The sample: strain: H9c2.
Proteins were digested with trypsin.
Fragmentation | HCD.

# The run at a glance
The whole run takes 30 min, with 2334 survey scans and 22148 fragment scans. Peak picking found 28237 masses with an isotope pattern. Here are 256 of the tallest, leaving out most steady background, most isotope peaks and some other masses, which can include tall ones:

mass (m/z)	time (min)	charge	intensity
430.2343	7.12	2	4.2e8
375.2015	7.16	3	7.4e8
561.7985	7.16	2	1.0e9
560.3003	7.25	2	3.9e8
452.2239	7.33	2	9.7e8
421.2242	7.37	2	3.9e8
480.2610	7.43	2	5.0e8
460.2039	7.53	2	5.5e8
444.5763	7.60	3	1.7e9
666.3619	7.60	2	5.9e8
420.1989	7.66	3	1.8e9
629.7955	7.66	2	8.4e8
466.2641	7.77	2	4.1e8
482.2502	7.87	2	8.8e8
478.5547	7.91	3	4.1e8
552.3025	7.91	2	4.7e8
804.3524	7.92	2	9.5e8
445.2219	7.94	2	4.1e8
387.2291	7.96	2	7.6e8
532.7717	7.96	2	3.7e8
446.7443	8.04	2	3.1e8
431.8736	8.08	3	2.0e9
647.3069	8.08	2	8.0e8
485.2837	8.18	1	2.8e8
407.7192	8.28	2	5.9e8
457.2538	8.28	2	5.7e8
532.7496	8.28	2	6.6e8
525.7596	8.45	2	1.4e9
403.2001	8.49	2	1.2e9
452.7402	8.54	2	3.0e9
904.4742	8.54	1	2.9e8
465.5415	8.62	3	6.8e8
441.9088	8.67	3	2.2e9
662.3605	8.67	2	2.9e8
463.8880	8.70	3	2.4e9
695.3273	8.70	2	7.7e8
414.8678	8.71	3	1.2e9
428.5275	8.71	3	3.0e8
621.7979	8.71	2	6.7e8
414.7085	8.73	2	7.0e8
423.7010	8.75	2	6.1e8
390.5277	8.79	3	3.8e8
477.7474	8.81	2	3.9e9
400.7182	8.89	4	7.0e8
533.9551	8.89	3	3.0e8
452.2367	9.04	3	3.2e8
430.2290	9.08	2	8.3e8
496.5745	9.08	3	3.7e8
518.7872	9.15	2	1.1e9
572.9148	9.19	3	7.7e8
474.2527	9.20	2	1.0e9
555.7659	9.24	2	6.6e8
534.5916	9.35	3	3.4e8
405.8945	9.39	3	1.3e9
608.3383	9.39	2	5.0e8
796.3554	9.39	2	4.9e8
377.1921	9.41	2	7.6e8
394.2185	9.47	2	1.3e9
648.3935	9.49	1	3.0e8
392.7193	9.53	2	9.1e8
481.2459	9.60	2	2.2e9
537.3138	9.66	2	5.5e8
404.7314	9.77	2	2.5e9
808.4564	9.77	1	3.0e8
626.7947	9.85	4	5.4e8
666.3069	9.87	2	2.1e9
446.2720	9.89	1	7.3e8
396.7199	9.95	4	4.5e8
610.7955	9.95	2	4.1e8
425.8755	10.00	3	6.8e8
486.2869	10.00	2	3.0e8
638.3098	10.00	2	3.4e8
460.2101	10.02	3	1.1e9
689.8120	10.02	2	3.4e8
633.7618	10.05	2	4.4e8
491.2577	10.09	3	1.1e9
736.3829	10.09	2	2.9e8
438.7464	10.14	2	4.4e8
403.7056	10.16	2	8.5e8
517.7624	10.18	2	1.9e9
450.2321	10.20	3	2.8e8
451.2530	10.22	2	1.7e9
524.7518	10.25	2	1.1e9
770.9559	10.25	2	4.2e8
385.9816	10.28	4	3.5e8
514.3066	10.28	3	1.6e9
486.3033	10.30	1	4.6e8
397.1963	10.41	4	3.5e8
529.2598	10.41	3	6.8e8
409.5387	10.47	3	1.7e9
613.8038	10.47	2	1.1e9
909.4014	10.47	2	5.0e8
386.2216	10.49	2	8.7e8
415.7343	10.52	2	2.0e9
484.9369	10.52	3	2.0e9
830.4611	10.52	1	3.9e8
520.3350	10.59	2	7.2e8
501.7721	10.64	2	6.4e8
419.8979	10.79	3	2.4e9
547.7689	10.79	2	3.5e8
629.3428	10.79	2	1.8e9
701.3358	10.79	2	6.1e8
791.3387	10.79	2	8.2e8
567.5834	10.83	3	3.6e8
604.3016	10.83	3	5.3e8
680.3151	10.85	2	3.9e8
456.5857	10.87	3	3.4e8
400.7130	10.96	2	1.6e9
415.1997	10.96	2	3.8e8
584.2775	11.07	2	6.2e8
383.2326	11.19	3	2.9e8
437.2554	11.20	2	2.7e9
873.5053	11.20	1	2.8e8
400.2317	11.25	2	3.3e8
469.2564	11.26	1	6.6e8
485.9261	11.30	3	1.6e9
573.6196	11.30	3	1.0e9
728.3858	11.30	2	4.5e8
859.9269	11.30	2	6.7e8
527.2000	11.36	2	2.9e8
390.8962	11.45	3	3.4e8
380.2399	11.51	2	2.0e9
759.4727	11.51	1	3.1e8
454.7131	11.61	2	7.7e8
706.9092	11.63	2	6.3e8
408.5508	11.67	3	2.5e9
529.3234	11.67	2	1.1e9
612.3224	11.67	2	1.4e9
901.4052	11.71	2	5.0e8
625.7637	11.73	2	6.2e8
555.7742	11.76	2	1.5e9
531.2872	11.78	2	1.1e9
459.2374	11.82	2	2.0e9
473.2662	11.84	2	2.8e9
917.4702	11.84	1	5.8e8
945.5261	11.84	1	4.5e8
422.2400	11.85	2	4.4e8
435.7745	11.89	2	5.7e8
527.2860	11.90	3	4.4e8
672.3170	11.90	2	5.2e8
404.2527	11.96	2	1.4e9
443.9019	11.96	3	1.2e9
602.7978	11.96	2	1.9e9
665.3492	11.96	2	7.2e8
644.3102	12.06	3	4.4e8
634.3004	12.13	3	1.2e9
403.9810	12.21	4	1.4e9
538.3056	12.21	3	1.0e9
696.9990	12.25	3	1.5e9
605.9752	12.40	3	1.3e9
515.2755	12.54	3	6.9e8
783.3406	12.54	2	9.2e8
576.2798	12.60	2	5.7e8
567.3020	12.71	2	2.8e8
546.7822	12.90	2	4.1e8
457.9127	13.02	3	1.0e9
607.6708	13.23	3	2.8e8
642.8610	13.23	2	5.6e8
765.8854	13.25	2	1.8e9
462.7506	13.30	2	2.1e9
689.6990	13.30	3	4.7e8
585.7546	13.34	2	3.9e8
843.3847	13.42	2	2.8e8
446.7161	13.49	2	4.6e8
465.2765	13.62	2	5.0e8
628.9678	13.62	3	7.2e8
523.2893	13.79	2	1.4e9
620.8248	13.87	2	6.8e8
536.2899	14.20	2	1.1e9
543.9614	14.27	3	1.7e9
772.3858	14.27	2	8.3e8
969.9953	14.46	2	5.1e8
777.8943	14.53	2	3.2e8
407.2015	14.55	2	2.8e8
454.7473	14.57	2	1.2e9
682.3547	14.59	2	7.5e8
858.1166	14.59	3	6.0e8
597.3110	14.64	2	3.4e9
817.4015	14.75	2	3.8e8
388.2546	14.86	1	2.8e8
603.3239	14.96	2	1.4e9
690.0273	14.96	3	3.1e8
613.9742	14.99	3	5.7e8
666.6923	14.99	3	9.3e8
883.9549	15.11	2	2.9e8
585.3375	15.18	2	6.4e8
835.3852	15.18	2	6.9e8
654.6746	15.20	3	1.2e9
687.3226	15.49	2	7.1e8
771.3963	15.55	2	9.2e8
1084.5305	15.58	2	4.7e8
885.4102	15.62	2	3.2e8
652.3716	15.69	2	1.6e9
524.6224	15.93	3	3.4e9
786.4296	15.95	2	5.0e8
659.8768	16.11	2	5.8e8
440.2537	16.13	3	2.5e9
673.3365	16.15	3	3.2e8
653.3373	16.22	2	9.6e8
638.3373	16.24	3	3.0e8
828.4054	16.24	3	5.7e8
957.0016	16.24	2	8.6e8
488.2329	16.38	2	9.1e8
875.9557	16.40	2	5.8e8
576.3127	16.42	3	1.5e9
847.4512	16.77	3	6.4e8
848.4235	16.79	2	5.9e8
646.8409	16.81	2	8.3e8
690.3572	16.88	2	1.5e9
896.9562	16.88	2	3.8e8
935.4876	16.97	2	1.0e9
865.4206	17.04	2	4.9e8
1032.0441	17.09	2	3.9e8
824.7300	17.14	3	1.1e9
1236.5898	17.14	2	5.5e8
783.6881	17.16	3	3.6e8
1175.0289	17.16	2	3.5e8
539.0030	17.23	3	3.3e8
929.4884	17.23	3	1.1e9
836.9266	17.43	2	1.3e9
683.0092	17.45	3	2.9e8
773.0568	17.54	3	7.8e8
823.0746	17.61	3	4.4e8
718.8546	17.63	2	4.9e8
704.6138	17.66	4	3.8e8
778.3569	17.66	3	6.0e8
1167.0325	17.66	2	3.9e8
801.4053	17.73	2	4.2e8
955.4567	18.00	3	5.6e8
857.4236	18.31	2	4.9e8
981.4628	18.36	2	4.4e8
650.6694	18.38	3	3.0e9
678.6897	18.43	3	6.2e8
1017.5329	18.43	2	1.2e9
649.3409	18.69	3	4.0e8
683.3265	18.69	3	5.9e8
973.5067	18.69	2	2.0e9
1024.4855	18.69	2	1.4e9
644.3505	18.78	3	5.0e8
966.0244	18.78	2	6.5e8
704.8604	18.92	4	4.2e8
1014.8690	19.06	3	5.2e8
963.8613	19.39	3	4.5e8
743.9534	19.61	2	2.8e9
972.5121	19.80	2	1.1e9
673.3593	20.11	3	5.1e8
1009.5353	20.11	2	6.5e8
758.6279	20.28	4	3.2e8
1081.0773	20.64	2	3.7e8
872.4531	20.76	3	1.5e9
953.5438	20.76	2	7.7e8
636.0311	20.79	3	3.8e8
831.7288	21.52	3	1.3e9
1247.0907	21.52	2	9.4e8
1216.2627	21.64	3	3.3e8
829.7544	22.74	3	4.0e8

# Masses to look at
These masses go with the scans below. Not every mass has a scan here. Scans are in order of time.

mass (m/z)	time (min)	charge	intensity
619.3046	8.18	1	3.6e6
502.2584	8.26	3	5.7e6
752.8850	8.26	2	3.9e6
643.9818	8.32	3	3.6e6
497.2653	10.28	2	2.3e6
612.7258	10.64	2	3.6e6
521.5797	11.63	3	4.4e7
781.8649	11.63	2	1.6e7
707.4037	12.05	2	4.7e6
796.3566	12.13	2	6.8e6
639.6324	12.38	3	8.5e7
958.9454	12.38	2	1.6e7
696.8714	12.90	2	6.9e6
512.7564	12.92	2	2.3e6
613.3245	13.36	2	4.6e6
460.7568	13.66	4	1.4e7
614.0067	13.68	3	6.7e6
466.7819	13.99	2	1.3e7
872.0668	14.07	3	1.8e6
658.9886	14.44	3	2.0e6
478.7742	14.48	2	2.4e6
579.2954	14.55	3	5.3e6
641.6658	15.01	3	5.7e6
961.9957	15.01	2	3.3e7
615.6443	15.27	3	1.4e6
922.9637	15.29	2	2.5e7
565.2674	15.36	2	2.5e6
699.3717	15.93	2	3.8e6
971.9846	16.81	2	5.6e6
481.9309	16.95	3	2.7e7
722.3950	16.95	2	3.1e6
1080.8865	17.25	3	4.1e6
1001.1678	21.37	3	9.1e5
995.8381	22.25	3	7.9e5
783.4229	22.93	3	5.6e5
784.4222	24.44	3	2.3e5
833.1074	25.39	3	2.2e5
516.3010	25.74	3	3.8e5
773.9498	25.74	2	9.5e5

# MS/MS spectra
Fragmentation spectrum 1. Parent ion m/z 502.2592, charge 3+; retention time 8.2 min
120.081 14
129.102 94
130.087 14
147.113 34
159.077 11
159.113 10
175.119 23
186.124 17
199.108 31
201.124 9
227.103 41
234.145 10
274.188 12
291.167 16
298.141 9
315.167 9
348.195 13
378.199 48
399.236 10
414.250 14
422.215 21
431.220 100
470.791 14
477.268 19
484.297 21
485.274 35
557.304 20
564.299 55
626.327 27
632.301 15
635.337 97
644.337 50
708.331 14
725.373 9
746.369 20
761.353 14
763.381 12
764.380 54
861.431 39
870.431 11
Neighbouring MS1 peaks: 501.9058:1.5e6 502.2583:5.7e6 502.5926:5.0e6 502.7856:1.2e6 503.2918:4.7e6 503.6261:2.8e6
Putative peptide: GKGGVTGSPEASVSGSK 0.99
Assignments: y9 2+ = 431.220; y7 = 635.337; y1-H2O = 129.102; y6 = 564.299; y8 = 764.380; b8 = 644.337; y4 = 378.199; PE internal = 227.103; y9 = 861.431; y1 = 147.113; PE-CO internal = 199.108; b8-H2O = 626.327; y9-H2O 2+ = 422.215; b7 = 557.304; y8-H2O = 746.369; y5 = 477.268; b2 = 186.124; y3 = 291.167; y1-NH3 = 130.087; b10 = 870.431; TG internal = 159.077; y2 = 234.145; b5 = 399.236; PEA internal = 298.141; VT internal = 201.124; GGVT internal = 315.167

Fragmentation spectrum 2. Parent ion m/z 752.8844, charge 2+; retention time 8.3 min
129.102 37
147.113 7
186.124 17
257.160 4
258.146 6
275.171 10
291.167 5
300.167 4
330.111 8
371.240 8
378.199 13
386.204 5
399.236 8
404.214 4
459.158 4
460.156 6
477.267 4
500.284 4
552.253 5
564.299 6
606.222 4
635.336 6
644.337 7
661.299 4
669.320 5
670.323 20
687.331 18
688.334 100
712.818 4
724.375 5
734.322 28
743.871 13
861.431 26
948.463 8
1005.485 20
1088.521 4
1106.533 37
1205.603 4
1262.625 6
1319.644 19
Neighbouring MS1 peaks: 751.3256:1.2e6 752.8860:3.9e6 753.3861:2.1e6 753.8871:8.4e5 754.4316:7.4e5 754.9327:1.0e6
Same neutral mass as scan 1, at another charge and at about the same time. Recurring here: that scan's b8, y1, y3, y4, y5, y6, y7 and y9.
Putative peptide: GKGGVTGSPEASVSGSK 0.99
Assignments: y1-H2O = 129.102; y12 = 1106.533; y9 = 861.431; y11 = 1005.485; y15 = 1319.644; b2 = 186.124; y4 = 378.199; y10 = 948.463; b5 = 399.236; a5 = 371.240; b8 = 644.337; y1 = 147.113; y7 = 635.336; y6 = 564.299; y14 = 1262.625; GVT internal = 258.146; y16 2+ = 724.375; y3 = 291.167; b6 = 500.284; y5 = 477.267; b4 = 300.167; y13 = 1205.603; y12-H2O = 1088.521

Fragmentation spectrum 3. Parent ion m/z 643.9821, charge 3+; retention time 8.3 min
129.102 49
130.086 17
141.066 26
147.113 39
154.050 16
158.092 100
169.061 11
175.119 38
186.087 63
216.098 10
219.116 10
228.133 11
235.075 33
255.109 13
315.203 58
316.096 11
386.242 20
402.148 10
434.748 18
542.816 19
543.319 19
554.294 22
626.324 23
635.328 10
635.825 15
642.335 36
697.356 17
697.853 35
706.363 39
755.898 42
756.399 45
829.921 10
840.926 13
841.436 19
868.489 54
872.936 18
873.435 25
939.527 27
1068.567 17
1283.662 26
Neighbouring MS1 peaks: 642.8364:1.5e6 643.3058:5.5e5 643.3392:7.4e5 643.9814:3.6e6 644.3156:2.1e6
Putative peptide: NASM(+15.99)VQSQEAPKQEAPAK 0.99
Assignments: a2 = 158.092; b2 = 186.087; y3 = 315.203; y8 = 868.489; y1-H2O = 129.102; y14 2+ M+1 = 756.399; y14 2+ = 755.898; y1 = 147.113; y13 2+ = 706.363; y12 2+ = 642.335; y13-NH3 2+ = 697.853; SM(+15.99) internal = 235.075; y9 = 939.527; y12 = 1283.662; y16 2+ M+1 = 873.435; PKQEA internal = 554.294; y4 = 386.242; y8 2+ = 434.748; y16 2+ = 872.936; y10 = 1068.567; y1-NH3 = 130.086; y13-H2O 2+ = 697.356; b3-H2O = 255.109; b2-NH3 = 169.061; VQ internal = 228.133; b4-H2O = 402.148; QS internal = 216.098

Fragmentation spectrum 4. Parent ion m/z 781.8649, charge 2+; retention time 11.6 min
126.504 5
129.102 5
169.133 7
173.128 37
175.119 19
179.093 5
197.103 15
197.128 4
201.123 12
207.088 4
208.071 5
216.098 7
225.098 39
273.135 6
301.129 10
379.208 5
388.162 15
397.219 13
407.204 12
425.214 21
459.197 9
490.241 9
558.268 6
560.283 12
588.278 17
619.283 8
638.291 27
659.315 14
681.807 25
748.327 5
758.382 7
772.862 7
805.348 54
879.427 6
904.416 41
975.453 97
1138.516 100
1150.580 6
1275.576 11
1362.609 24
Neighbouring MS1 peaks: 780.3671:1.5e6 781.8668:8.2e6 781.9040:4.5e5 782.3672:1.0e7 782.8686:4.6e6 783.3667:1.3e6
Putative peptide: TVSHYAVGEEWER 0.99
Assignments: y9 = 1138.516; y8 = 975.453; y6 = 805.348; y7 = 904.416; SH internal = 225.098; a2 = 173.128; y10 2+ = 638.291; y11 2+ = 681.807; y11 = 1362.609; b4 = 425.214; y1 = 175.119; b5 = 588.278; SHY internal = 388.162; SH-CO internal = 197.103; b6 = 659.315; a4 = 397.219; b4-H2O = 407.204; b2 = 201.123; a5 = 560.283; y10 = 1275.576; HY internal = 301.129; SHYA internal = 459.197; y3 = 490.241; y4 = 619.283; b7 = 758.382; p-H2O 2+ = 772.862; HY-CO internal = 273.135; y5 = 748.327; SH-H2O internal = 207.088

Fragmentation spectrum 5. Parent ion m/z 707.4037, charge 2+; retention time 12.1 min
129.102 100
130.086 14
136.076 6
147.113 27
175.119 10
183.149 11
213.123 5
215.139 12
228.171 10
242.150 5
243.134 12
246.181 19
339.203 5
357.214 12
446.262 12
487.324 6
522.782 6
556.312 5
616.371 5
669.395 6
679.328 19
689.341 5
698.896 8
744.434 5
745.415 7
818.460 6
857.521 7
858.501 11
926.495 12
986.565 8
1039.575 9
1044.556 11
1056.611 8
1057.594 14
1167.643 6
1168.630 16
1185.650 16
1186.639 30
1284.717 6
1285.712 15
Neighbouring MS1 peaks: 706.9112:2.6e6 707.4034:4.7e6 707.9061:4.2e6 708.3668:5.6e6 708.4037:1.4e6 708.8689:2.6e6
Putative peptide: KAEVQIAGKNLDK 0.99
Assignments: y1-H2O = 129.102; y1 = 147.113; y12 = 1285.712; y1-NH3 = 130.086; y3-H2O = 357.214; y8 = 858.501; b10 = 1039.575; p-NH3 2+ = 698.896; y9 = 986.565; y7 = 745.415; b6 = 669.395; IAG internal = 242.150; b5 = 556.312
Likely also present: KVEAQLQELQVK (2+), giving b2 = 228.171; y2 = 246.181; y4 = 487.324; y5 = 616.371; b8 = 926.495; y9 = 1056.611; b10 = 1167.643; y10 = 1185.650; y11 = 1284.717

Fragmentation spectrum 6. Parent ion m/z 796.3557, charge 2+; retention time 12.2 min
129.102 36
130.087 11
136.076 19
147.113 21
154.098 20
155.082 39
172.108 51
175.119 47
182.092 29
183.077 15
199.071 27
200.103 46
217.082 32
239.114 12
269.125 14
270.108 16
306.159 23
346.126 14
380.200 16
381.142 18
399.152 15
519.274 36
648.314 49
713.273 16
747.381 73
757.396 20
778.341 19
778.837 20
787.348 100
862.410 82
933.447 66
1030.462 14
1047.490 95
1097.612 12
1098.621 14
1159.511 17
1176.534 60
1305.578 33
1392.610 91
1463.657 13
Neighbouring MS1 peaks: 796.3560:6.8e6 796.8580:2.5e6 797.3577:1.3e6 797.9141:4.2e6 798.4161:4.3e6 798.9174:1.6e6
Putative peptide: QASEENADVENVMR 0.99
Assignments: p-H2O 2+ = 787.348; y9 = 1047.490; y12 = 1392.610; y7 = 862.410; y6 = 747.381; y8 = 933.447; y10 = 1176.534; a2 = 172.108; y5 = 648.314; y1 = 175.119; b2 = 200.103; y4 = 519.274; y11 = 1305.578; SE internal = 217.082; b2-H2O = 182.092; SE-H2O internal = 199.071; y2 = 306.159; y10-NH3 = 1159.511; b3-NH3 = 270.108; b7-NH3 = 713.273; b4-NH3 = 399.152; b2-NH3 = 183.077; b3-H2O = 269.125; y9-NH3 = 1030.462; SEE internal = 346.126; y13 = 1463.657

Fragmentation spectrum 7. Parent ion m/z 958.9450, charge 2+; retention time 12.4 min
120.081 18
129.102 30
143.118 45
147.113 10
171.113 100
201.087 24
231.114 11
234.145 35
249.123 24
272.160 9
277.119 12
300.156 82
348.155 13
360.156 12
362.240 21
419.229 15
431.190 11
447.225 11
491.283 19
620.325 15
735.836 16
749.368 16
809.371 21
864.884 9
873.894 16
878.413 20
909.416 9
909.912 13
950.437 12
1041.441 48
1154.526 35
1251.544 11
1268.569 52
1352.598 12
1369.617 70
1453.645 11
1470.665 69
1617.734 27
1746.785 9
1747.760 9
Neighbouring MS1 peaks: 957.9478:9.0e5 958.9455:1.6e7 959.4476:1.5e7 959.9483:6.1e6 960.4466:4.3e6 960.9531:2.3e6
Putative peptide: VAEFTTNLM(+31.99)EEEEKSK 0.90
Assignments: b2 = 171.113; b3 = 300.156; y11 = 1369.617; y12 = 1470.665; y10 = 1268.569; y8 = 1041.441; a2 = 143.118; y2 = 234.145; y9 = 1154.526; y1-H2O = 129.102; y13 = 1617.734; FT internal = 249.123; AE internal = 201.087; y3 = 362.240; y13 2+ = 809.371; y7 = 878.413; y4 = 491.283; immonium F = 120.081; y12 2+ = 735.836; y6 = 749.368; y14 2+ = 873.894; y5 = 620.325; a4 = 419.229; y15 2+ M+1 = 909.912; AEF internal = 348.155; EF internal = 277.119; p-NH3 2+ = 950.437; y11-NH3 = 1352.598; y12-NH3 = 1453.645; b4 = 447.225; FT-H2O internal = 231.114; y10-NH3 = 1251.544; y1 = 147.113; y14-H2O 2+ = 864.884; y14 = 1746.785; y15 2+ = 909.416; a3 = 272.160

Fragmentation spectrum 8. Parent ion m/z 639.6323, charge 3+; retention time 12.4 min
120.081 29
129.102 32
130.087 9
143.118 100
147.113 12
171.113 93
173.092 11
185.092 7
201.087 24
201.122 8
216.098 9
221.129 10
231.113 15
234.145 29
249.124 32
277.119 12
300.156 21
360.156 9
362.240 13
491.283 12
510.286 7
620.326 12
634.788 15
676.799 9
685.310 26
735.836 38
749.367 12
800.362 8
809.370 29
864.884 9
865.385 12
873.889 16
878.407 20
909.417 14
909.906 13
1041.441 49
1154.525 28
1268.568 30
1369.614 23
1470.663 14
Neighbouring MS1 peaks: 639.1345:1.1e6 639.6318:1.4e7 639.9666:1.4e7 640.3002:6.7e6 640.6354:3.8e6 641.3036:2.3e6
Same neutral mass as scan 7, in a different charge state and at about the same time. The peaks in common include that scan's y9, y10, y11, y12, y12 2+, y13 2+, y14 2+ and y15 2+.
Putative peptide: VAEFTTNLM(+31.99)EEEEKSK 0.90
Assignments: a2 = 143.118; b2 = 171.113; y8 = 1041.441; y12 2+ = 735.836; FT internal = 249.124; y1-H2O = 129.102; y10 = 1268.568; immonium F = 120.081; y13 2+ = 809.370; y2 = 234.145; y9 = 1154.525; y11 2+ = 685.310; AE internal = 201.087; y11 = 1369.614; b3 = 300.156; y7 = 878.407; y14 2+ = 873.889; y10 2+ = 634.788; FT-H2O internal = 231.113; y12 = 1470.663; y15 2+ = 909.417; y3 = 362.240; y5 = 620.326; y14-NH3 2+ = 865.385; y6 = 749.367; y1 = 147.113; EF internal = 277.119; y4 = 491.283; AE-CO internal = 173.092; FT-CO internal = 221.129; y1-NH3 = 130.087; y11-NH3 2+ = 676.799; TN internal = 216.098; y14-H2O 2+ = 864.884; y13-H2O 2+ = 800.362

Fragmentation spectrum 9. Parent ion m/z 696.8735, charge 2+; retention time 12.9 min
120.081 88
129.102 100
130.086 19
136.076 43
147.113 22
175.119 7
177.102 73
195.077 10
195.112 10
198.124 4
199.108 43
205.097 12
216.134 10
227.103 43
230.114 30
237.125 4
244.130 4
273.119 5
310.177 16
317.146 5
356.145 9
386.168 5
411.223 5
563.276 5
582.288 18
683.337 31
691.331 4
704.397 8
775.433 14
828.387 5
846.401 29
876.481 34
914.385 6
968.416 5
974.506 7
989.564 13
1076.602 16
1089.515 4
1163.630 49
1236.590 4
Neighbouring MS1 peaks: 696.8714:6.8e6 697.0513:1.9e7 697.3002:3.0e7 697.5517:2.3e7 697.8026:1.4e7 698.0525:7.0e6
Putative peptide: TQSSLTASEVLTR 0.99
Assignments: y11 = 1163.630; y8 = 876.481; b2 = 230.114; y10 = 1076.602; y7 = 775.433; y9 = 989.564; y6 = 704.397; y1 = 175.119; b3 = 317.146; b4-H2O = 386.168

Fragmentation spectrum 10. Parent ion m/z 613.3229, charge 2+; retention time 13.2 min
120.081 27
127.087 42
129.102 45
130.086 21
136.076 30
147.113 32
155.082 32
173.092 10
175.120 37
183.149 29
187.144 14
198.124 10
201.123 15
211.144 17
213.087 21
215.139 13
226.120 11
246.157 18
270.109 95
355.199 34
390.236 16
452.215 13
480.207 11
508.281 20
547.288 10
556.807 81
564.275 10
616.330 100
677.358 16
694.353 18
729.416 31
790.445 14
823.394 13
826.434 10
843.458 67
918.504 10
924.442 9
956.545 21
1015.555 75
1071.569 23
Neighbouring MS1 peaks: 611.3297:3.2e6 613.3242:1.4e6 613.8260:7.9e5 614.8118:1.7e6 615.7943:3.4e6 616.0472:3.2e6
Putative peptide: GPDINLPEGSVK 0.99
Assignments: y6 = 616.330; b3 = 270.109; y8 = 843.458; y1-H2O = 129.102; a2 = 127.087; y1 = 147.113; b2 = 155.082; y7 = 729.416; y10 = 1071.569; y1-NH3 = 130.086; PD internal = 213.087; y9 = 956.545; y4 = 390.236; b5-NH3 = 480.207; y8-NH3 = 826.434
Likely also present: LPPQLLSTSNR (2+), giving y1 = 175.120; b2 = 211.144; y5 = 564.275; y6 = 677.358; y7 = 790.445; y8 = 918.504; y9 = 1015.555

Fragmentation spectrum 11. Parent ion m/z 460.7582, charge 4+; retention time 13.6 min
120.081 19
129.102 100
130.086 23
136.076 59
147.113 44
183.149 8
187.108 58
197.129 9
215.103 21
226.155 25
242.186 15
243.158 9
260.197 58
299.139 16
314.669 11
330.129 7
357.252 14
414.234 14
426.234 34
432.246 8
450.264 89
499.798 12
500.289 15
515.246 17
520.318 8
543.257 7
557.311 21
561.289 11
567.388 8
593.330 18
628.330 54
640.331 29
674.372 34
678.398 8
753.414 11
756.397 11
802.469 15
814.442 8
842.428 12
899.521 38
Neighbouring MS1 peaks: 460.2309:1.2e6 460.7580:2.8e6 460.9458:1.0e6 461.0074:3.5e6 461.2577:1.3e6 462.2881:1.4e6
Putative peptide: IKGDVDVDVPKLEGDLK 0.99
Assignments: y1-H2O = 129.102; y8 2+ = 450.264; DV-CO internal = 187.108; y2 = 260.197; b6 = 628.330; y1 = 147.113; y8 = 899.521; y6 = 674.372; PKLEGD internal = 640.331; PK internal = 226.155; y1-NH3 = 130.086; DV internal = 215.103; y10 2+ = 557.311; b2 = 242.186; y7 = 802.469; b4 = 414.234; y9 2+ = 499.798; b8 = 842.428; b6 2+ = 314.669; y5 = 561.289; VP internal = 197.129; y4 = 432.246; DVD internal = 330.129

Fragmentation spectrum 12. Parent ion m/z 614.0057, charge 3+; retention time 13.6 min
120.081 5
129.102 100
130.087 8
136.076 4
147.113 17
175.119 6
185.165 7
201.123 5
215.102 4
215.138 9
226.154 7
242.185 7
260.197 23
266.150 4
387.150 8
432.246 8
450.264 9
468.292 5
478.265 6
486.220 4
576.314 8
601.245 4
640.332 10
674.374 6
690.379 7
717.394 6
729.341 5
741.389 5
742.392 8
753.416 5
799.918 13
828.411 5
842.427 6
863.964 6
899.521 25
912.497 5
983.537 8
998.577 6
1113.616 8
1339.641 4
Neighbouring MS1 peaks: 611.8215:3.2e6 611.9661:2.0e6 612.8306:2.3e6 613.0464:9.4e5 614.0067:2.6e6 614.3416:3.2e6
The same neutral mass as scan 11, at another charge and at about the same time. Recurring here: that scan's b2, b8, y1, y2, y4, y6, y8 and y8 2+.
Putative peptide: IKGDVDVDVPKLEGDLK 0.99
Assignments: y1-H2O = 129.102; y8 = 899.521; y2 = 260.197; y1 = 147.113; y15 2+ = 799.918; PKLEGD internal = 640.332; y8 2+ = 450.264; y10 = 1113.616; y1-NH3 = 130.087; y4 = 432.246; GDVD internal = 387.150; y16 3+ = 576.314; b2 = 242.185; y6 = 674.374; b8 = 842.427; y16 2+ = 863.964

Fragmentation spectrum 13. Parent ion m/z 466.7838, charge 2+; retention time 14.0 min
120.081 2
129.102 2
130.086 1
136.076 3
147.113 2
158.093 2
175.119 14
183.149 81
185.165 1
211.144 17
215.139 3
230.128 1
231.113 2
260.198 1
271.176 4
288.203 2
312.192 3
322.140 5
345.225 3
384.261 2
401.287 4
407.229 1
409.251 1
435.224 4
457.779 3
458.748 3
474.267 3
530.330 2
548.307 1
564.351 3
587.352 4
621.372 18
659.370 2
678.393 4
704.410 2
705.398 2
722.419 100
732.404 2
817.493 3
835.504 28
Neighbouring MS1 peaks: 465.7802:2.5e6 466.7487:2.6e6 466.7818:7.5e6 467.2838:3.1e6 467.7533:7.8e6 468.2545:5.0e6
Putative peptide: PITGYIIR 0.99
Assignments: y6 = 722.419; a2 = 183.149; y7 = 835.504; y5 = 621.372; b2 = 211.144; y1 = 175.119; TGY internal = 322.140; y2-NH3 = 271.176; ITGY internal = 435.224; y3 = 401.287; y4 = 564.351; IT internal = 215.139; b3 = 312.192; y7-H2O = 817.493; p-H2O 2+ = 457.779; immonium Y = 136.076; y2 = 288.203; y6-NH3 = 705.398; y6-H2O = 704.410; y1-NH3 = 158.093; y3-NH3 = 384.261; y7-H2O 2+ = 409.251

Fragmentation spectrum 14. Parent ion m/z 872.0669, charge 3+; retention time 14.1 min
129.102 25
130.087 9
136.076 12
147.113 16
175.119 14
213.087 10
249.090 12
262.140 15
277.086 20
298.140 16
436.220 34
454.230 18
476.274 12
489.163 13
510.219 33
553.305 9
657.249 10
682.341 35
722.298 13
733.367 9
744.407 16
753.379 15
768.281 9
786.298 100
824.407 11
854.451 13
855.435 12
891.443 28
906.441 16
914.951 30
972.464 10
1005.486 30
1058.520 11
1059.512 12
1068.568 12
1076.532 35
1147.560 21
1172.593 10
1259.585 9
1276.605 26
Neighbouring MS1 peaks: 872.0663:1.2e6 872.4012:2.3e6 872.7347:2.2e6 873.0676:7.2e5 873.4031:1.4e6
Putative peptide: M(+15.99)EPDPAEPPSATVEAANGTEQTLDK 0.99
Assignments: b7 = 786.298; y10 = 1076.532; PDPAE internal = 510.219; y9 = 1005.486; y18 2+ = 914.951; y8 = 891.443; y12 = 1276.605; y1-H2O = 129.102; y11 = 1147.560; b2 = 277.086; PPSAT internal = 454.230; y1 = 147.113; y18-NH3 2+ = 906.441; PAE internal = 298.140; y2 = 262.140; b4 = 489.163; b7-CH4SO = 722.298; a2 = 249.090; y4 = 476.274; y10-H2O = 1058.520; b2-CH4SO = 213.087; b6 = 657.249; b7-H2O = 768.281; y1-NH3 = 130.087; y12-NH3 = 1259.585; y6 = 733.367

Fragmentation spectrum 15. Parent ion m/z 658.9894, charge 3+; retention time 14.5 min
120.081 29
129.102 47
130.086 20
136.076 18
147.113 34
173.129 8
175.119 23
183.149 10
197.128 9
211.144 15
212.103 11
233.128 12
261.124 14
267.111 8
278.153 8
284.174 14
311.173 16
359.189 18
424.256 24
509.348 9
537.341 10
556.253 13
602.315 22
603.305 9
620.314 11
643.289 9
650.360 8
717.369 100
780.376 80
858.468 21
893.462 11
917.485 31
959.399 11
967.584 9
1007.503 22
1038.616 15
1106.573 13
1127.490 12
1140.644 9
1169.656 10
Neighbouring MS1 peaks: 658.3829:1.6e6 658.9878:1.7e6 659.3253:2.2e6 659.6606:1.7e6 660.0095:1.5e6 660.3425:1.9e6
Putative peptide: HTAM(+15.99)VSW(+15.99)GGVSIPNSPFR 0.35 or none of these 0.65
Assignments: y6 = 717.369; y8 = 917.485; immonium F = 120.081; y1 = 175.119; y6 2+ = 359.189; b5 = 556.253; b11-H2O = 1127.490; y5 = 620.314; b9 = 959.399; b6 = 643.289

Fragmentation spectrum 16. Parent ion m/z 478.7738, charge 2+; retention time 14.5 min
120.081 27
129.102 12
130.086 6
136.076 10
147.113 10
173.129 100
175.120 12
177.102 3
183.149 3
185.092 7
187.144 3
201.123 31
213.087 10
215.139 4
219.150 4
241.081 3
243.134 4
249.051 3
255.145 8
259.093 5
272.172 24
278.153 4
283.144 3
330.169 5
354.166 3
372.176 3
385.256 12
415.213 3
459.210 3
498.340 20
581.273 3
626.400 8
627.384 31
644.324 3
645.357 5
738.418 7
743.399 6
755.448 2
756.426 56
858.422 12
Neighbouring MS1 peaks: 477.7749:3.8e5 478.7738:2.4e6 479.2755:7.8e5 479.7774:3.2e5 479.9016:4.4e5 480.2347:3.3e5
Putative peptide: SLEEIIPR 0.99
Assignments: a2 = 173.129; y6 = 756.426; b2 = 201.123; y5 = 627.384; y2 = 272.172; y4 = 498.340; y3 = 385.256; y1 = 175.120; y2-NH3 = 255.145; y6-H2O = 738.418; EE internal = 259.093; b3 = 330.169; LE-CO internal = 215.139; LE internal = 243.134; EE-H2O internal = 241.081; b4 = 459.210; LEE-H2O internal = 354.166; LEE internal = 372.176

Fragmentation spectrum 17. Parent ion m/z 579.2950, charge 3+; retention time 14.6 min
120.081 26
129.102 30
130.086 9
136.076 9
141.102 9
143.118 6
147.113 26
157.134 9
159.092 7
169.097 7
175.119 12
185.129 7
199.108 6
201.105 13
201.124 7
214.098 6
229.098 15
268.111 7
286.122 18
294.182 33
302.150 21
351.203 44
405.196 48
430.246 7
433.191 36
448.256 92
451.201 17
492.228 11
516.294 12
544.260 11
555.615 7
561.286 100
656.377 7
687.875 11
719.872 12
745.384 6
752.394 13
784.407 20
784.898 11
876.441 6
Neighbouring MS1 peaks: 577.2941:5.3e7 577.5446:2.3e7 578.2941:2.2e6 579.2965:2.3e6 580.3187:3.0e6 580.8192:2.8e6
Putative peptide: APESLFLLEEM(+15.99)RER 0.55 or none of these 0.45
Assignments: y6 2+ = 433.191; immonium F = 120.081; y1 = 175.119; y11 2+ = 719.872; y11-CH4SO 2+ = 687.875; a2 = 141.102; y13 3+ = 555.615; b2 = 169.097

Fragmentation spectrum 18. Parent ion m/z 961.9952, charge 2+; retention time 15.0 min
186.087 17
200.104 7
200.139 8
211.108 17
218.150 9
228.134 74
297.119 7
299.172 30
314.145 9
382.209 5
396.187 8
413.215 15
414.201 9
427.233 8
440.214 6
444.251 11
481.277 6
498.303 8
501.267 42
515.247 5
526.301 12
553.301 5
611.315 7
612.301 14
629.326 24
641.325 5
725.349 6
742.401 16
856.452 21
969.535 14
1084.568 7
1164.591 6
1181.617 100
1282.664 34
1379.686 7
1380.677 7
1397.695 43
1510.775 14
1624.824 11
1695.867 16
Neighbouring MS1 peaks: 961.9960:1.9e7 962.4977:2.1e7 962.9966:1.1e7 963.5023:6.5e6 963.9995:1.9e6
Putative peptide: VQANLDTPDINIQGPEAK 0.99
Assignments: y11 = 1181.617; b2 = 228.134; y13 = 1397.695; y5 = 501.267; y12 = 1282.664; b3 = 299.172; y6 = 629.326; y8 = 856.452; AN internal = 186.087; b2-NH3 = 211.108; y16 = 1695.867; b4 = 413.215; y6-NH3 = 612.301; y14 = 1510.775; y9 = 969.535; b5 = 526.301; y15 = 1624.824; y2 = 218.150; ANLD internal = 414.201; QAN internal = 314.145; a2 = 200.139; QANL internal = 427.233; b4-NH3 = 396.187; a5 = 498.303; y13-H2O M+1 = 1380.677; y10 = 1084.568; QA internal = 200.104; y6-H2O = 611.315; y13-H2O = 1379.686; y11-NH3 = 1164.591; b7-NH3 = 725.349; PDIN internal = 440.214; b6 = 641.325; PDINI internal = 553.301

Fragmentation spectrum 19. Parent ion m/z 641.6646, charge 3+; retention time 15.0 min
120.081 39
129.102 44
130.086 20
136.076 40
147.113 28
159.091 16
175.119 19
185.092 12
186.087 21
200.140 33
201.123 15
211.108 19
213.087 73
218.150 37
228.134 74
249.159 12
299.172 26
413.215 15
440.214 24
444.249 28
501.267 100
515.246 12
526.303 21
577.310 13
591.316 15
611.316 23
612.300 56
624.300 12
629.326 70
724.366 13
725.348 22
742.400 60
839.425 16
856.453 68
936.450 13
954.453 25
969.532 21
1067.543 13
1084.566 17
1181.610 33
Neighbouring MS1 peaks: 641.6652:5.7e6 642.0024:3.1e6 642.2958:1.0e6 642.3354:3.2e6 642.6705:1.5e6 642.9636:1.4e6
The same neutral mass as scan 18, at another charge and at about the same time. The peaks in common include that scan's b5, y2, y5, y6, y8, y9, y10 and y11.
Putative peptide: VQANLDTPDINIQGPEAK 0.99
Assignments: y5 = 501.267; b2 = 228.134; PD internal = 213.087; y6 = 629.326; y8 = 856.453; y6-NH3 = 612.300; y1-H2O = 129.102; y2 = 218.150; y11 = 1181.610; a2 = 200.140; y1 = 147.113; y4 = 444.249; b3 = 299.172; b9 = 954.453; PDIN internal = 440.214; y6-H2O = 611.316; b7-NH3 = 725.348; y9 = 969.532; b5 = 526.303; AN internal = 186.087; y1-NH3 = 130.086; b2-NH3 = 211.108; y10 = 1084.566; b8 = 839.425; y11 2+ = 591.316; b4 = 413.215; y2-NH3 = 201.123; b10 = 1067.543; b9-H2O = 936.450; b7-H2O = 724.366; PD-CO internal = 185.092; b6-NH3 = 624.300

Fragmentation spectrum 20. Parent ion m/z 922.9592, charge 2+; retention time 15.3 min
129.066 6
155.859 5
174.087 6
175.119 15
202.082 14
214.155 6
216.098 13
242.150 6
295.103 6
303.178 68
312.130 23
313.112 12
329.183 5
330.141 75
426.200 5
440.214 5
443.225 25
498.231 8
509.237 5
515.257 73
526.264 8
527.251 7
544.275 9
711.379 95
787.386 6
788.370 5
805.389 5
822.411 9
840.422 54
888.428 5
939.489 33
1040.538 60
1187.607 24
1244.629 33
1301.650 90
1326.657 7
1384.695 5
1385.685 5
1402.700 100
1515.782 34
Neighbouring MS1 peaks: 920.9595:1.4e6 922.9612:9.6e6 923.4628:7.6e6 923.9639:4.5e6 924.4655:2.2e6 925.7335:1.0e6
Putative peptide: NSQLTGGFTVEPVPDGAR 0.99
Assignments: y14 = 1402.700; y7 = 711.379; y13 = 1301.650; b3 = 330.141; y5 = 515.257; y3 = 303.178; y10 = 1040.538; y8 = 840.422; y15 = 1515.782; y9 = 939.489; y12 = 1244.629; b4 = 443.225; y11 = 1187.607; b3-H2O = 312.130; y1 = 175.119; b2 = 202.082; SQ internal = 216.098; b3-NH3 = 313.112; b5 = 544.275; y5-NH3 = 498.231; b5-H2O = 526.264; b5-NH3 = 527.251; QL internal = 242.150; GA internal = 129.066; a2 = 174.087; QL-CO internal = 214.155; b9-H2O = 888.428; b8 = 805.389; y14-H2O = 1384.695; b4-NH3 = 426.200; SQL internal = 329.183

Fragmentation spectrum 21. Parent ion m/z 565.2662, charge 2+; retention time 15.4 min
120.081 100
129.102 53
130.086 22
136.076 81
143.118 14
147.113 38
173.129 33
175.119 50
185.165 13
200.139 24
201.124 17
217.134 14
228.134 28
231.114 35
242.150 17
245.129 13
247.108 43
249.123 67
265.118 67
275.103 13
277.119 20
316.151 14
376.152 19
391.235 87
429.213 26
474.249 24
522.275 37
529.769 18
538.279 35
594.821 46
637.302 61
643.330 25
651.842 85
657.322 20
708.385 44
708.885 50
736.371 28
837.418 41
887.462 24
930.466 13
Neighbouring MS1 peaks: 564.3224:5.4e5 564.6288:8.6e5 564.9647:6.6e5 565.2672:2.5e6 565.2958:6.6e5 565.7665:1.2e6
Putative peptide: EYTVDMPFK 0.99
Assignments: immonium F = 120.081; y3 = 391.235; immonium Y = 136.076; a2 = 265.118; y5 = 637.302; y1-H2O = 129.102; y7 = 837.418; y1 = 147.113; y4 = 522.275; TV-CO internal = 173.129; y6 = 736.371; y1-NH3 = 130.086; b3-H2O = 376.152; TV internal = 201.124; PF-CO internal = 217.134; TVD internal = 316.151; PF internal = 245.129; b2-H2O = 275.103

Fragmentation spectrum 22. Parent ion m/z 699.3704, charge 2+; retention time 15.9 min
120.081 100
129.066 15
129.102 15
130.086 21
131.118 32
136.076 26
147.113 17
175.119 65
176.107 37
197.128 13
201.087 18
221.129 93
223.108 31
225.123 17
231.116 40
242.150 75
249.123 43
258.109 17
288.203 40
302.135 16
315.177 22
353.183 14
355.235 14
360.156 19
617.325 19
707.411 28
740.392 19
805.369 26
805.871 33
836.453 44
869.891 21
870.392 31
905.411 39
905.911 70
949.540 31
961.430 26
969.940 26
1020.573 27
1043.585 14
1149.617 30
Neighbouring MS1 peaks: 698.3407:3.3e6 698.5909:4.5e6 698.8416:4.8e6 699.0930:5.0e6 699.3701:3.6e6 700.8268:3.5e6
Putative peptide: FTEALEFNTVVK 0.99
Assignments: immonium F = 120.081; a2 = 221.129; y7 = 836.453; b2 = 249.123; b2-H2O = 231.116; y8 = 949.540; y10 = 1149.617; y6 = 707.411; y9 = 1020.573; y1-NH3 = 130.086; b3-H2O = 360.156; y11-NH3 2+ = 617.325; y1 = 147.113; TEA internal = 302.135; y1-H2O = 129.102

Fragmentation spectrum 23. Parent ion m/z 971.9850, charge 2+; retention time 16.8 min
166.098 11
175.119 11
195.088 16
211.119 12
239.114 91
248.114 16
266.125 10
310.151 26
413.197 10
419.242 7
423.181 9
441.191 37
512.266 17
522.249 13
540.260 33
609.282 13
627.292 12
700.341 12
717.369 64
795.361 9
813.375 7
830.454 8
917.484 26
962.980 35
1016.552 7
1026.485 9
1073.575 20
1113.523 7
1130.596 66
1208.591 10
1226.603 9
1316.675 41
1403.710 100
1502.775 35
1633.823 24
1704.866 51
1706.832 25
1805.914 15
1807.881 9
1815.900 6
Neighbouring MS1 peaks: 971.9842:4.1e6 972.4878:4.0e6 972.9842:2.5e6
Putative peptide: HTAMVSWGGVSIPNSPFR 0.99
Assignments: y13 = 1403.710; b2 = 239.114; y11 = 1130.596; y6 = 717.369; y16 = 1704.866; y12 = 1316.675; b4 = 441.191; p-H2O 2+ = 962.980; y14 = 1502.775; b5 = 540.260; y8 = 917.484; b3 = 310.151; y15 = 1633.823; y10 = 1073.575; a5 = 512.266; y17 = 1805.914; b6-H2O = 609.282; b5-H2O = 522.249; b6 = 627.292; a2 = 211.119; y6-NH3 = 700.341; y1 = 175.119; a4 = 413.197; b12-H2O = 1208.591; b10 = 1026.485; b12 = 1226.603; b7-H2O = 795.361; b4-H2O = 423.181; y7 = 830.454; y3 = 419.242; y9 = 1016.552; b7 = 813.375; b11 = 1113.523

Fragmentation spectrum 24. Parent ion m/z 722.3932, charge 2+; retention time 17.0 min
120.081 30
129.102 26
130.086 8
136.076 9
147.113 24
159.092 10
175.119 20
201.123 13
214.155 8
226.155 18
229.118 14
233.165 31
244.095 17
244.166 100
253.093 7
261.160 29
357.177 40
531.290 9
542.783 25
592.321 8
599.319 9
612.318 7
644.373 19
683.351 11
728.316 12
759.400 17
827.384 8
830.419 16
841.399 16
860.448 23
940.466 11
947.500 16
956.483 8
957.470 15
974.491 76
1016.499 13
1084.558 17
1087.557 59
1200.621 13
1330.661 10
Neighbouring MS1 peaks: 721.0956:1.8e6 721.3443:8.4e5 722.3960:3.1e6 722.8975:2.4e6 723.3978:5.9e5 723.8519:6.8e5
Putative peptide: FLVHDAFWALPK 0.99
Assignments: y2 = 244.166; a2 = 233.165; immonium F = 120.081; b2 = 261.160; y1-H2O = 129.102; y9 2+ = 542.783; y1 = 147.113; y2-H2O = 226.155; y9 = 1084.558; y8 = 947.500; b7 = 830.419; b10 = 1200.621; b8 = 1016.499; b6 = 683.351; immonium W = 159.092; y10 2+ = 592.321; y1-NH3 = 130.086; HD internal = 253.093; b5 = 612.318

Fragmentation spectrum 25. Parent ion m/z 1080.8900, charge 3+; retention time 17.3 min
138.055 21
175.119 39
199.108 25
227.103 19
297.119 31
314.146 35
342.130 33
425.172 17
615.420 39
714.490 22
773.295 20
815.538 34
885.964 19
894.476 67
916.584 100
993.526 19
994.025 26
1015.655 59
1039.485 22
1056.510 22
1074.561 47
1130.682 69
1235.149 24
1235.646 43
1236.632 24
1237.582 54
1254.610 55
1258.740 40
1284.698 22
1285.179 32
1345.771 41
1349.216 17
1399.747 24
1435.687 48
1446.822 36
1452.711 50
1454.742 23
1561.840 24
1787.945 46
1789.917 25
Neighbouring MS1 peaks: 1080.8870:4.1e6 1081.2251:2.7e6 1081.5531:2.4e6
Putative peptide: QGQQTEVREPTPTPEDTSQDVTTVTLLLR with an M+1 precursor 0.99
Assignments: y8 = 916.584; y10 = 1130.682; y16 2+ = 894.476; y9 = 1015.655; b11 = 1254.610; b11-NH3 = 1237.582; b13 = 1452.711; b13-NH3 = 1435.687; p-H2O 3+ = 1074.561; y16 = 1787.945; y22 2+ M+1 = 1235.646; y12 = 1345.771; y11 = 1258.740; y1 = 175.119; y5 = 615.420; y13 = 1446.822; b3 = 314.146; y7 = 815.538; PED internal = 342.130; b3-NH3 = 297.119; y18 2+ M+1 = 994.025; PT internal = 199.108; y22 2+ = 1235.149; y14 = 1561.840; y26-H2O 2+ = 1454.742; y6 = 714.490; b9 = 1056.510; b9-NH3 = 1039.485; y16-NH3 2+ = 885.964; EP internal = 227.103; y18 2+ = 993.526; y24 2+ = 1349.216

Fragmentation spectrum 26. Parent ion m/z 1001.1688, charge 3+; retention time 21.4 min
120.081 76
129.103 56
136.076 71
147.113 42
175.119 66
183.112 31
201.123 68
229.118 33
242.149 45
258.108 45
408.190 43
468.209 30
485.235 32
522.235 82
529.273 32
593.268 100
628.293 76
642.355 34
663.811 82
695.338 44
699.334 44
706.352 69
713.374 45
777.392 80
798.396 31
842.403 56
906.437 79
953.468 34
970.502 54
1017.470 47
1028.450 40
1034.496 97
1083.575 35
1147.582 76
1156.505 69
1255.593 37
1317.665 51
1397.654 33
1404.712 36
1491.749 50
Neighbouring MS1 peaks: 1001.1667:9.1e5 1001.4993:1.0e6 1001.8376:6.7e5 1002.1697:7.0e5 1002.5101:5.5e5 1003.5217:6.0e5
Putative peptide: EVEQNLEGEQVAALSSGLIQEALANNM(+15.99)K 0.99
Assignments: y5 = 593.268; y9 = 1034.496; y4 = 522.235; y7 = 777.392; y8 = 906.437; y10 = 1147.582; y6 = 706.352; b10 = 1156.505; a2 = 201.123; y1-H2O = 129.103; y12 = 1317.665; y14 = 1491.749; y9-NH3 = 1017.470; EQ internal = 258.108; IQ internal = 242.149; b6-H2O = 695.338; y3 = 408.190; y1 = 147.113; b9 = 1028.450; b11 = 1255.593; y13 = 1404.712; y10-CH4SO = 1083.575; y6-CH4SO = 642.355; b2 = 229.118; b13 = 1397.654; EQNL internal = 485.235; y5-CH4SO = 529.273; b4-H2O = 468.209

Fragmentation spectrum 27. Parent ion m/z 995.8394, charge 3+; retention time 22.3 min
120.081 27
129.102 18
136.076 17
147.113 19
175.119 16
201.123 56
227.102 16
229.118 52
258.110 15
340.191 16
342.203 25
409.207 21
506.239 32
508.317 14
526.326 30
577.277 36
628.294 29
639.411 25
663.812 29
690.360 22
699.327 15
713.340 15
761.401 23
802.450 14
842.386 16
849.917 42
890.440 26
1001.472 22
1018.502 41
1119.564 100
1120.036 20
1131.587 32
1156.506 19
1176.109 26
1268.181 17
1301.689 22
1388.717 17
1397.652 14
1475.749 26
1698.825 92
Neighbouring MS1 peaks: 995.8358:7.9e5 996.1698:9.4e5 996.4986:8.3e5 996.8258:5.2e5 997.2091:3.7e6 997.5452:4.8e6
Against scan 26, the neutral mass is about 15.99 Da lighter. Recurring here: scan 26's b2, b10, b13 and y1. Moved by the same mass: scan 26's y4 to 506.239, y5 to 577.277, y6 to 690.360, y7 to 761.401, y8 to 890.440.
Putative peptide: EVEQNLEGEQVAALSSGLIQEALANNMK 0.90
Assignments: a2 = 201.123; b2 = 229.118; y9 = 1018.502; y5 = 577.277; y10 = 1131.587; y4 = 506.239; y8 = 890.440; y14 = 1475.749; y7 = 761.401; y9-NH3 = 1001.472; y6 = 690.360; y12 = 1301.689; y1 = 147.113; b10 = 1156.506; y1-H2O = 129.102; y13 = 1388.717; b7 = 842.386; EQ internal = 258.110; b6 = 713.340; b13 = 1397.652

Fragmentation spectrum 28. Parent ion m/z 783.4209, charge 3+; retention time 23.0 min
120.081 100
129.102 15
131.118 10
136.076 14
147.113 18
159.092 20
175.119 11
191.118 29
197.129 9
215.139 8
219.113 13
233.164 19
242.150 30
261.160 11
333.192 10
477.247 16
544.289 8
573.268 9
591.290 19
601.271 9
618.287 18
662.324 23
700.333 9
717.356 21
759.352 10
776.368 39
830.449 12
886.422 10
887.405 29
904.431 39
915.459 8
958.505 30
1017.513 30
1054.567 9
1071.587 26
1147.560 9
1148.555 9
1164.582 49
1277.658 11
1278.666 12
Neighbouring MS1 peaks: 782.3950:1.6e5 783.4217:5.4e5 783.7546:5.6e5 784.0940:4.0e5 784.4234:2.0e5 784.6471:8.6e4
Putative peptide: AFGENVVLQLIFLQNANGSWK 0.99
Assignments: immonium F = 120.081; y10 = 1164.582; y7 = 776.368; y8 = 904.431; y9 = 1017.513; LQ internal = 242.150; b9 = 958.505; y8-NH3 = 887.405; a2 = 191.118; b10 = 1071.587; y6 = 662.324; b7 = 717.356; immonium W = 159.092; y5 = 591.290; IF-CO internal = 233.164; y1 = 147.113; b6 = 618.287; y4 = 477.247; y1-H2O = 129.102; b2 = 219.113; b8 = 830.449; y11 M+1 = 1278.666; IF internal = 261.160; y11 = 1277.658; y7-NH3 = 759.352; y8-H2O = 886.422; y2 = 333.192; b6-NH3 = 601.271; b10-NH3 = 1054.567; b7-NH3 = 700.333; y10-NH3 M+1 = 1148.555; y10-NH3 = 1147.560; y5-H2O = 573.268

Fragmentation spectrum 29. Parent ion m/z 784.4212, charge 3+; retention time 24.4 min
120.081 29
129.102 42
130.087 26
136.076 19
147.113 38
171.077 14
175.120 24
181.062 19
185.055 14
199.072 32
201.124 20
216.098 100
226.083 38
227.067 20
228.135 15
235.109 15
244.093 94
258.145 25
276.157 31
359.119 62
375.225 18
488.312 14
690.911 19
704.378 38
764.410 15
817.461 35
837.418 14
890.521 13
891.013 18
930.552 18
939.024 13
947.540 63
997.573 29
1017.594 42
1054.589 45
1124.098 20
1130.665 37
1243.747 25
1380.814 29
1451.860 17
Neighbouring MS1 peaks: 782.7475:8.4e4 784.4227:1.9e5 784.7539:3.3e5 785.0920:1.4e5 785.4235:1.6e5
Putative peptide: NEDVNTNLAHLLSILSELVEK 0.99
Assignments: a2 = 216.098; b2 = 244.093; y17 2+ = 947.540; b3 = 359.119; y19 2+ = 1054.589; y1-H2O = 129.102; y9 = 1017.594; y6 = 704.378; b2-H2O = 226.083; y1 = 147.113; y10 = 1130.665; y7 = 817.461; y2 = 276.157; y12 = 1380.814; y1-NH3 = 130.087; y2-H2O = 258.145; y11 = 1243.747; LS internal = 201.124; b2-NH3 = 227.067; y12 2+ = 690.911; y8 = 930.552; y3 = 375.225; y13 = 1451.860; NL internal = 228.135; y4 = 488.312; y16 2+ = 890.521; y17-NH3 2+ = 939.024

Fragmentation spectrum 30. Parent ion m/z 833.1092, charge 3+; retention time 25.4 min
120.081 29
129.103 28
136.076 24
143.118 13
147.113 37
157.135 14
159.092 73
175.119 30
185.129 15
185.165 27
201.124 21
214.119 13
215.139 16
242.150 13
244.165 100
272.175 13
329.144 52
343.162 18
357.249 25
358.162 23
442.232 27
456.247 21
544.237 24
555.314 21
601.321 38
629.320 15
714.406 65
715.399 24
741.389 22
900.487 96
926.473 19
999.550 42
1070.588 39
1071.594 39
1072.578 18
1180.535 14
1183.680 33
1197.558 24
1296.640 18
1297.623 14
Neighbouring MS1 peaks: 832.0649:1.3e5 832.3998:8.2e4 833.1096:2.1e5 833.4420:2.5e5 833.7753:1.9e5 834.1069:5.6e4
Putative peptide: VNDLLWNADSSVLAVWLEDLPK 0.99
Assignments: y2 = 244.165; y7 = 900.487; immonium W = 159.092; y6 = 714.406; b3 = 329.144; y8 = 999.550; y9 M+1 = 1071.594; y9 = 1070.588; y5 = 601.321; y1 = 147.113; y10 = 1183.680; y1-H2O = 129.103; b4 = 442.232; y3 = 357.249; b11-H2O = 1197.558; WLED internal = 544.237; LED internal = 358.162; b6 = 741.389; b5 = 555.314; NDLL internal = 456.247; b8 = 926.473; NDL internal = 343.162; b12-H2O = 1296.640; LA internal = 185.129; b12-NH3 = 1297.623; LA-CO internal = 157.135; b2 = 214.119

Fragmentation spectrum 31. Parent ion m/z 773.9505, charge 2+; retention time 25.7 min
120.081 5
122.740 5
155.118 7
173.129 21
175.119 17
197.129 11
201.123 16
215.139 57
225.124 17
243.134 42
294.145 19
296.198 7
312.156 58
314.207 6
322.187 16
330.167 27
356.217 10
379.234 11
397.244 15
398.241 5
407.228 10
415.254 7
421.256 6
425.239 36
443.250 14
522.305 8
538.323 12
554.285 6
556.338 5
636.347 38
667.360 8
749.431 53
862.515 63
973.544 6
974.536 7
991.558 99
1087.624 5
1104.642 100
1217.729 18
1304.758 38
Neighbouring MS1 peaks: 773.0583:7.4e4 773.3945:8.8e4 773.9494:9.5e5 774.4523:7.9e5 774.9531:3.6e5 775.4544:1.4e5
Putative peptide: ELSILELLNTVFR 0.99
Assignments: y9 = 1104.642; y8 = 991.558; y7 = 862.515; b3-H2O = 312.156; a2 = 215.139; y6 = 749.431; b2 = 243.134; y5 = 636.347; y11 = 1304.758; b4-H2O = 425.239; b3 = 330.167; LS-CO internal = 173.129; y10 = 1217.729; b2-H2O = 225.124; y1 = 175.119; LS internal = 201.123; y2 = 322.187; b4 = 443.250; b5-H2O = 538.323; ILE internal = 356.217; y4 = 522.305; b6-H2O = 667.360; y8-NH3 = 974.536; a4 = 415.254; LSI-H2O internal = 296.198; y3 = 421.256; LSI internal = 314.207; y8-H2O = 973.544; y9-NH3 = 1087.624; immonium F = 120.081; b5 = 556.338

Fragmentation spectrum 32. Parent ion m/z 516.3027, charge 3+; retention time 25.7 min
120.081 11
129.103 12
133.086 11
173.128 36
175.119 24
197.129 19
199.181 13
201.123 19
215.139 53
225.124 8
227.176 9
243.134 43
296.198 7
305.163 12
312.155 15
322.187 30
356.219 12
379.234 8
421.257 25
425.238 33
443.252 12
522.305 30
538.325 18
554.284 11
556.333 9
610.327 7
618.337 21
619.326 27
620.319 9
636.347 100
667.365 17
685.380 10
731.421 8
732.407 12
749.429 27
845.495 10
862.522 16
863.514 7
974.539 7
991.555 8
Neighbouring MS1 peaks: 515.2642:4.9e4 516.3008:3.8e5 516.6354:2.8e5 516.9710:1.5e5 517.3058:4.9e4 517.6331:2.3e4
The same neutral mass as scan 31, at another charge and at about the same time. Recurring here: scan 31's y1, y2, y3, y4, y5, y6, y7 and y8.
Putative peptide: ELSILELLNTVFR 0.99
Assignments: y5 = 636.347; a2 = 215.139; b2 = 243.134; LS-CO internal = 173.128; b4-H2O = 425.238; y4 = 522.305; y2 = 322.187; y5-NH3 = 619.326; y6 = 749.429; y3 = 421.257; y1 = 175.119; y5-H2O = 618.337; LS internal = 201.123; b5-H2O = 538.325; b6-H2O = 667.365; y7 = 862.522; b3-H2O = 312.155; IL-CO internal = 199.181; y6-NH3 = 732.407; y2-NH3 = 305.163; b4 = 443.252; ILE internal = 356.219; immonium F = 120.081; y7-NH3 = 845.495; b6 = 685.380; IL internal = 227.176; b5 = 556.333; y6-H2O = 731.421; y8 = 991.555; b2-H2O = 225.124; y8-NH3 = 974.539

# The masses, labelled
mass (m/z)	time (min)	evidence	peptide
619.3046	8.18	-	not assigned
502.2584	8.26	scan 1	GKGGVTGSPEASVSGSK
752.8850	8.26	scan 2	GKGGVTGSPEASVSGSK
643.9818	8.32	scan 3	NASM(+15.99)VQSQEAPKQEAPAK
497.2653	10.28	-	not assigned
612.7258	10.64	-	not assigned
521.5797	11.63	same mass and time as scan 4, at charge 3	TVSHYAVGEEWER
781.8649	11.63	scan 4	TVSHYAVGEEWER
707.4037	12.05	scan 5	KAEVQIAGKNLDK
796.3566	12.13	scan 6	QASEENADVENVMR
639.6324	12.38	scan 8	VAEFTTNLM(+31.99)EEEEKSK
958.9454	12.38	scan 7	VAEFTTNLM(+31.99)EEEEKSK
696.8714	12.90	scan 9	TQSSLTASEVLTR
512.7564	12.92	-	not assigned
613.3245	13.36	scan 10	GPDINLPEGSVK
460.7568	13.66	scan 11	IKGDVDVDVPKLEGDLK
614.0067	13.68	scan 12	IKGDVDVDVPKLEGDLK
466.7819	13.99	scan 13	PITGYIIR
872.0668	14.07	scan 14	M(+15.99)EPDPAEPPSATVEAANGTEQTLDK
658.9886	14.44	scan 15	HTAM(+15.99)VSW(+15.99)GGVSIPNSPFR (only a guess)
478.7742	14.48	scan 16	SLEEIIPR
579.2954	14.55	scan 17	APESLFLLEEM(+15.99)RER (uncertain)
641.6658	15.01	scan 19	VQANLDTPDINIQGPEAK
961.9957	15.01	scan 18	VQANLDTPDINIQGPEAK
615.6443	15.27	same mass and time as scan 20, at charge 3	NSQLTGGFTVEPVPDGAR
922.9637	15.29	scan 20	NSQLTGGFTVEPVPDGAR
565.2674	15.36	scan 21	EYTVDMPFK
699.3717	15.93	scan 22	FTEALEFNTVVK
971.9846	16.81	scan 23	HTAMVSWGGVSIPNSPFR
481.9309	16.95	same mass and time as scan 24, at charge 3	FLVHDAFWALPK
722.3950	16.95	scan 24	FLVHDAFWALPK
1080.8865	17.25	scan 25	QGQQTEVREPTPTPEDTSQDVTTVTLLLR with an M+1 precursor
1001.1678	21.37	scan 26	EVEQNLEGEQVAALSSGLIQEALANNM(+15.99)K
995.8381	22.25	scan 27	EVEQNLEGEQVAALSSGLIQEALANNMK
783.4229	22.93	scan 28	AFGENVVLQLIFLQNANGSWK
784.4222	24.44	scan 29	NEDVNTNLAHLLSILSELVEK
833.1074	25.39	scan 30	VNDLLWNADSSVLAVWLEDLPK
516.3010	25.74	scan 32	ELSILELLNTVFR
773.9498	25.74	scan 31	ELSILELLNTVFR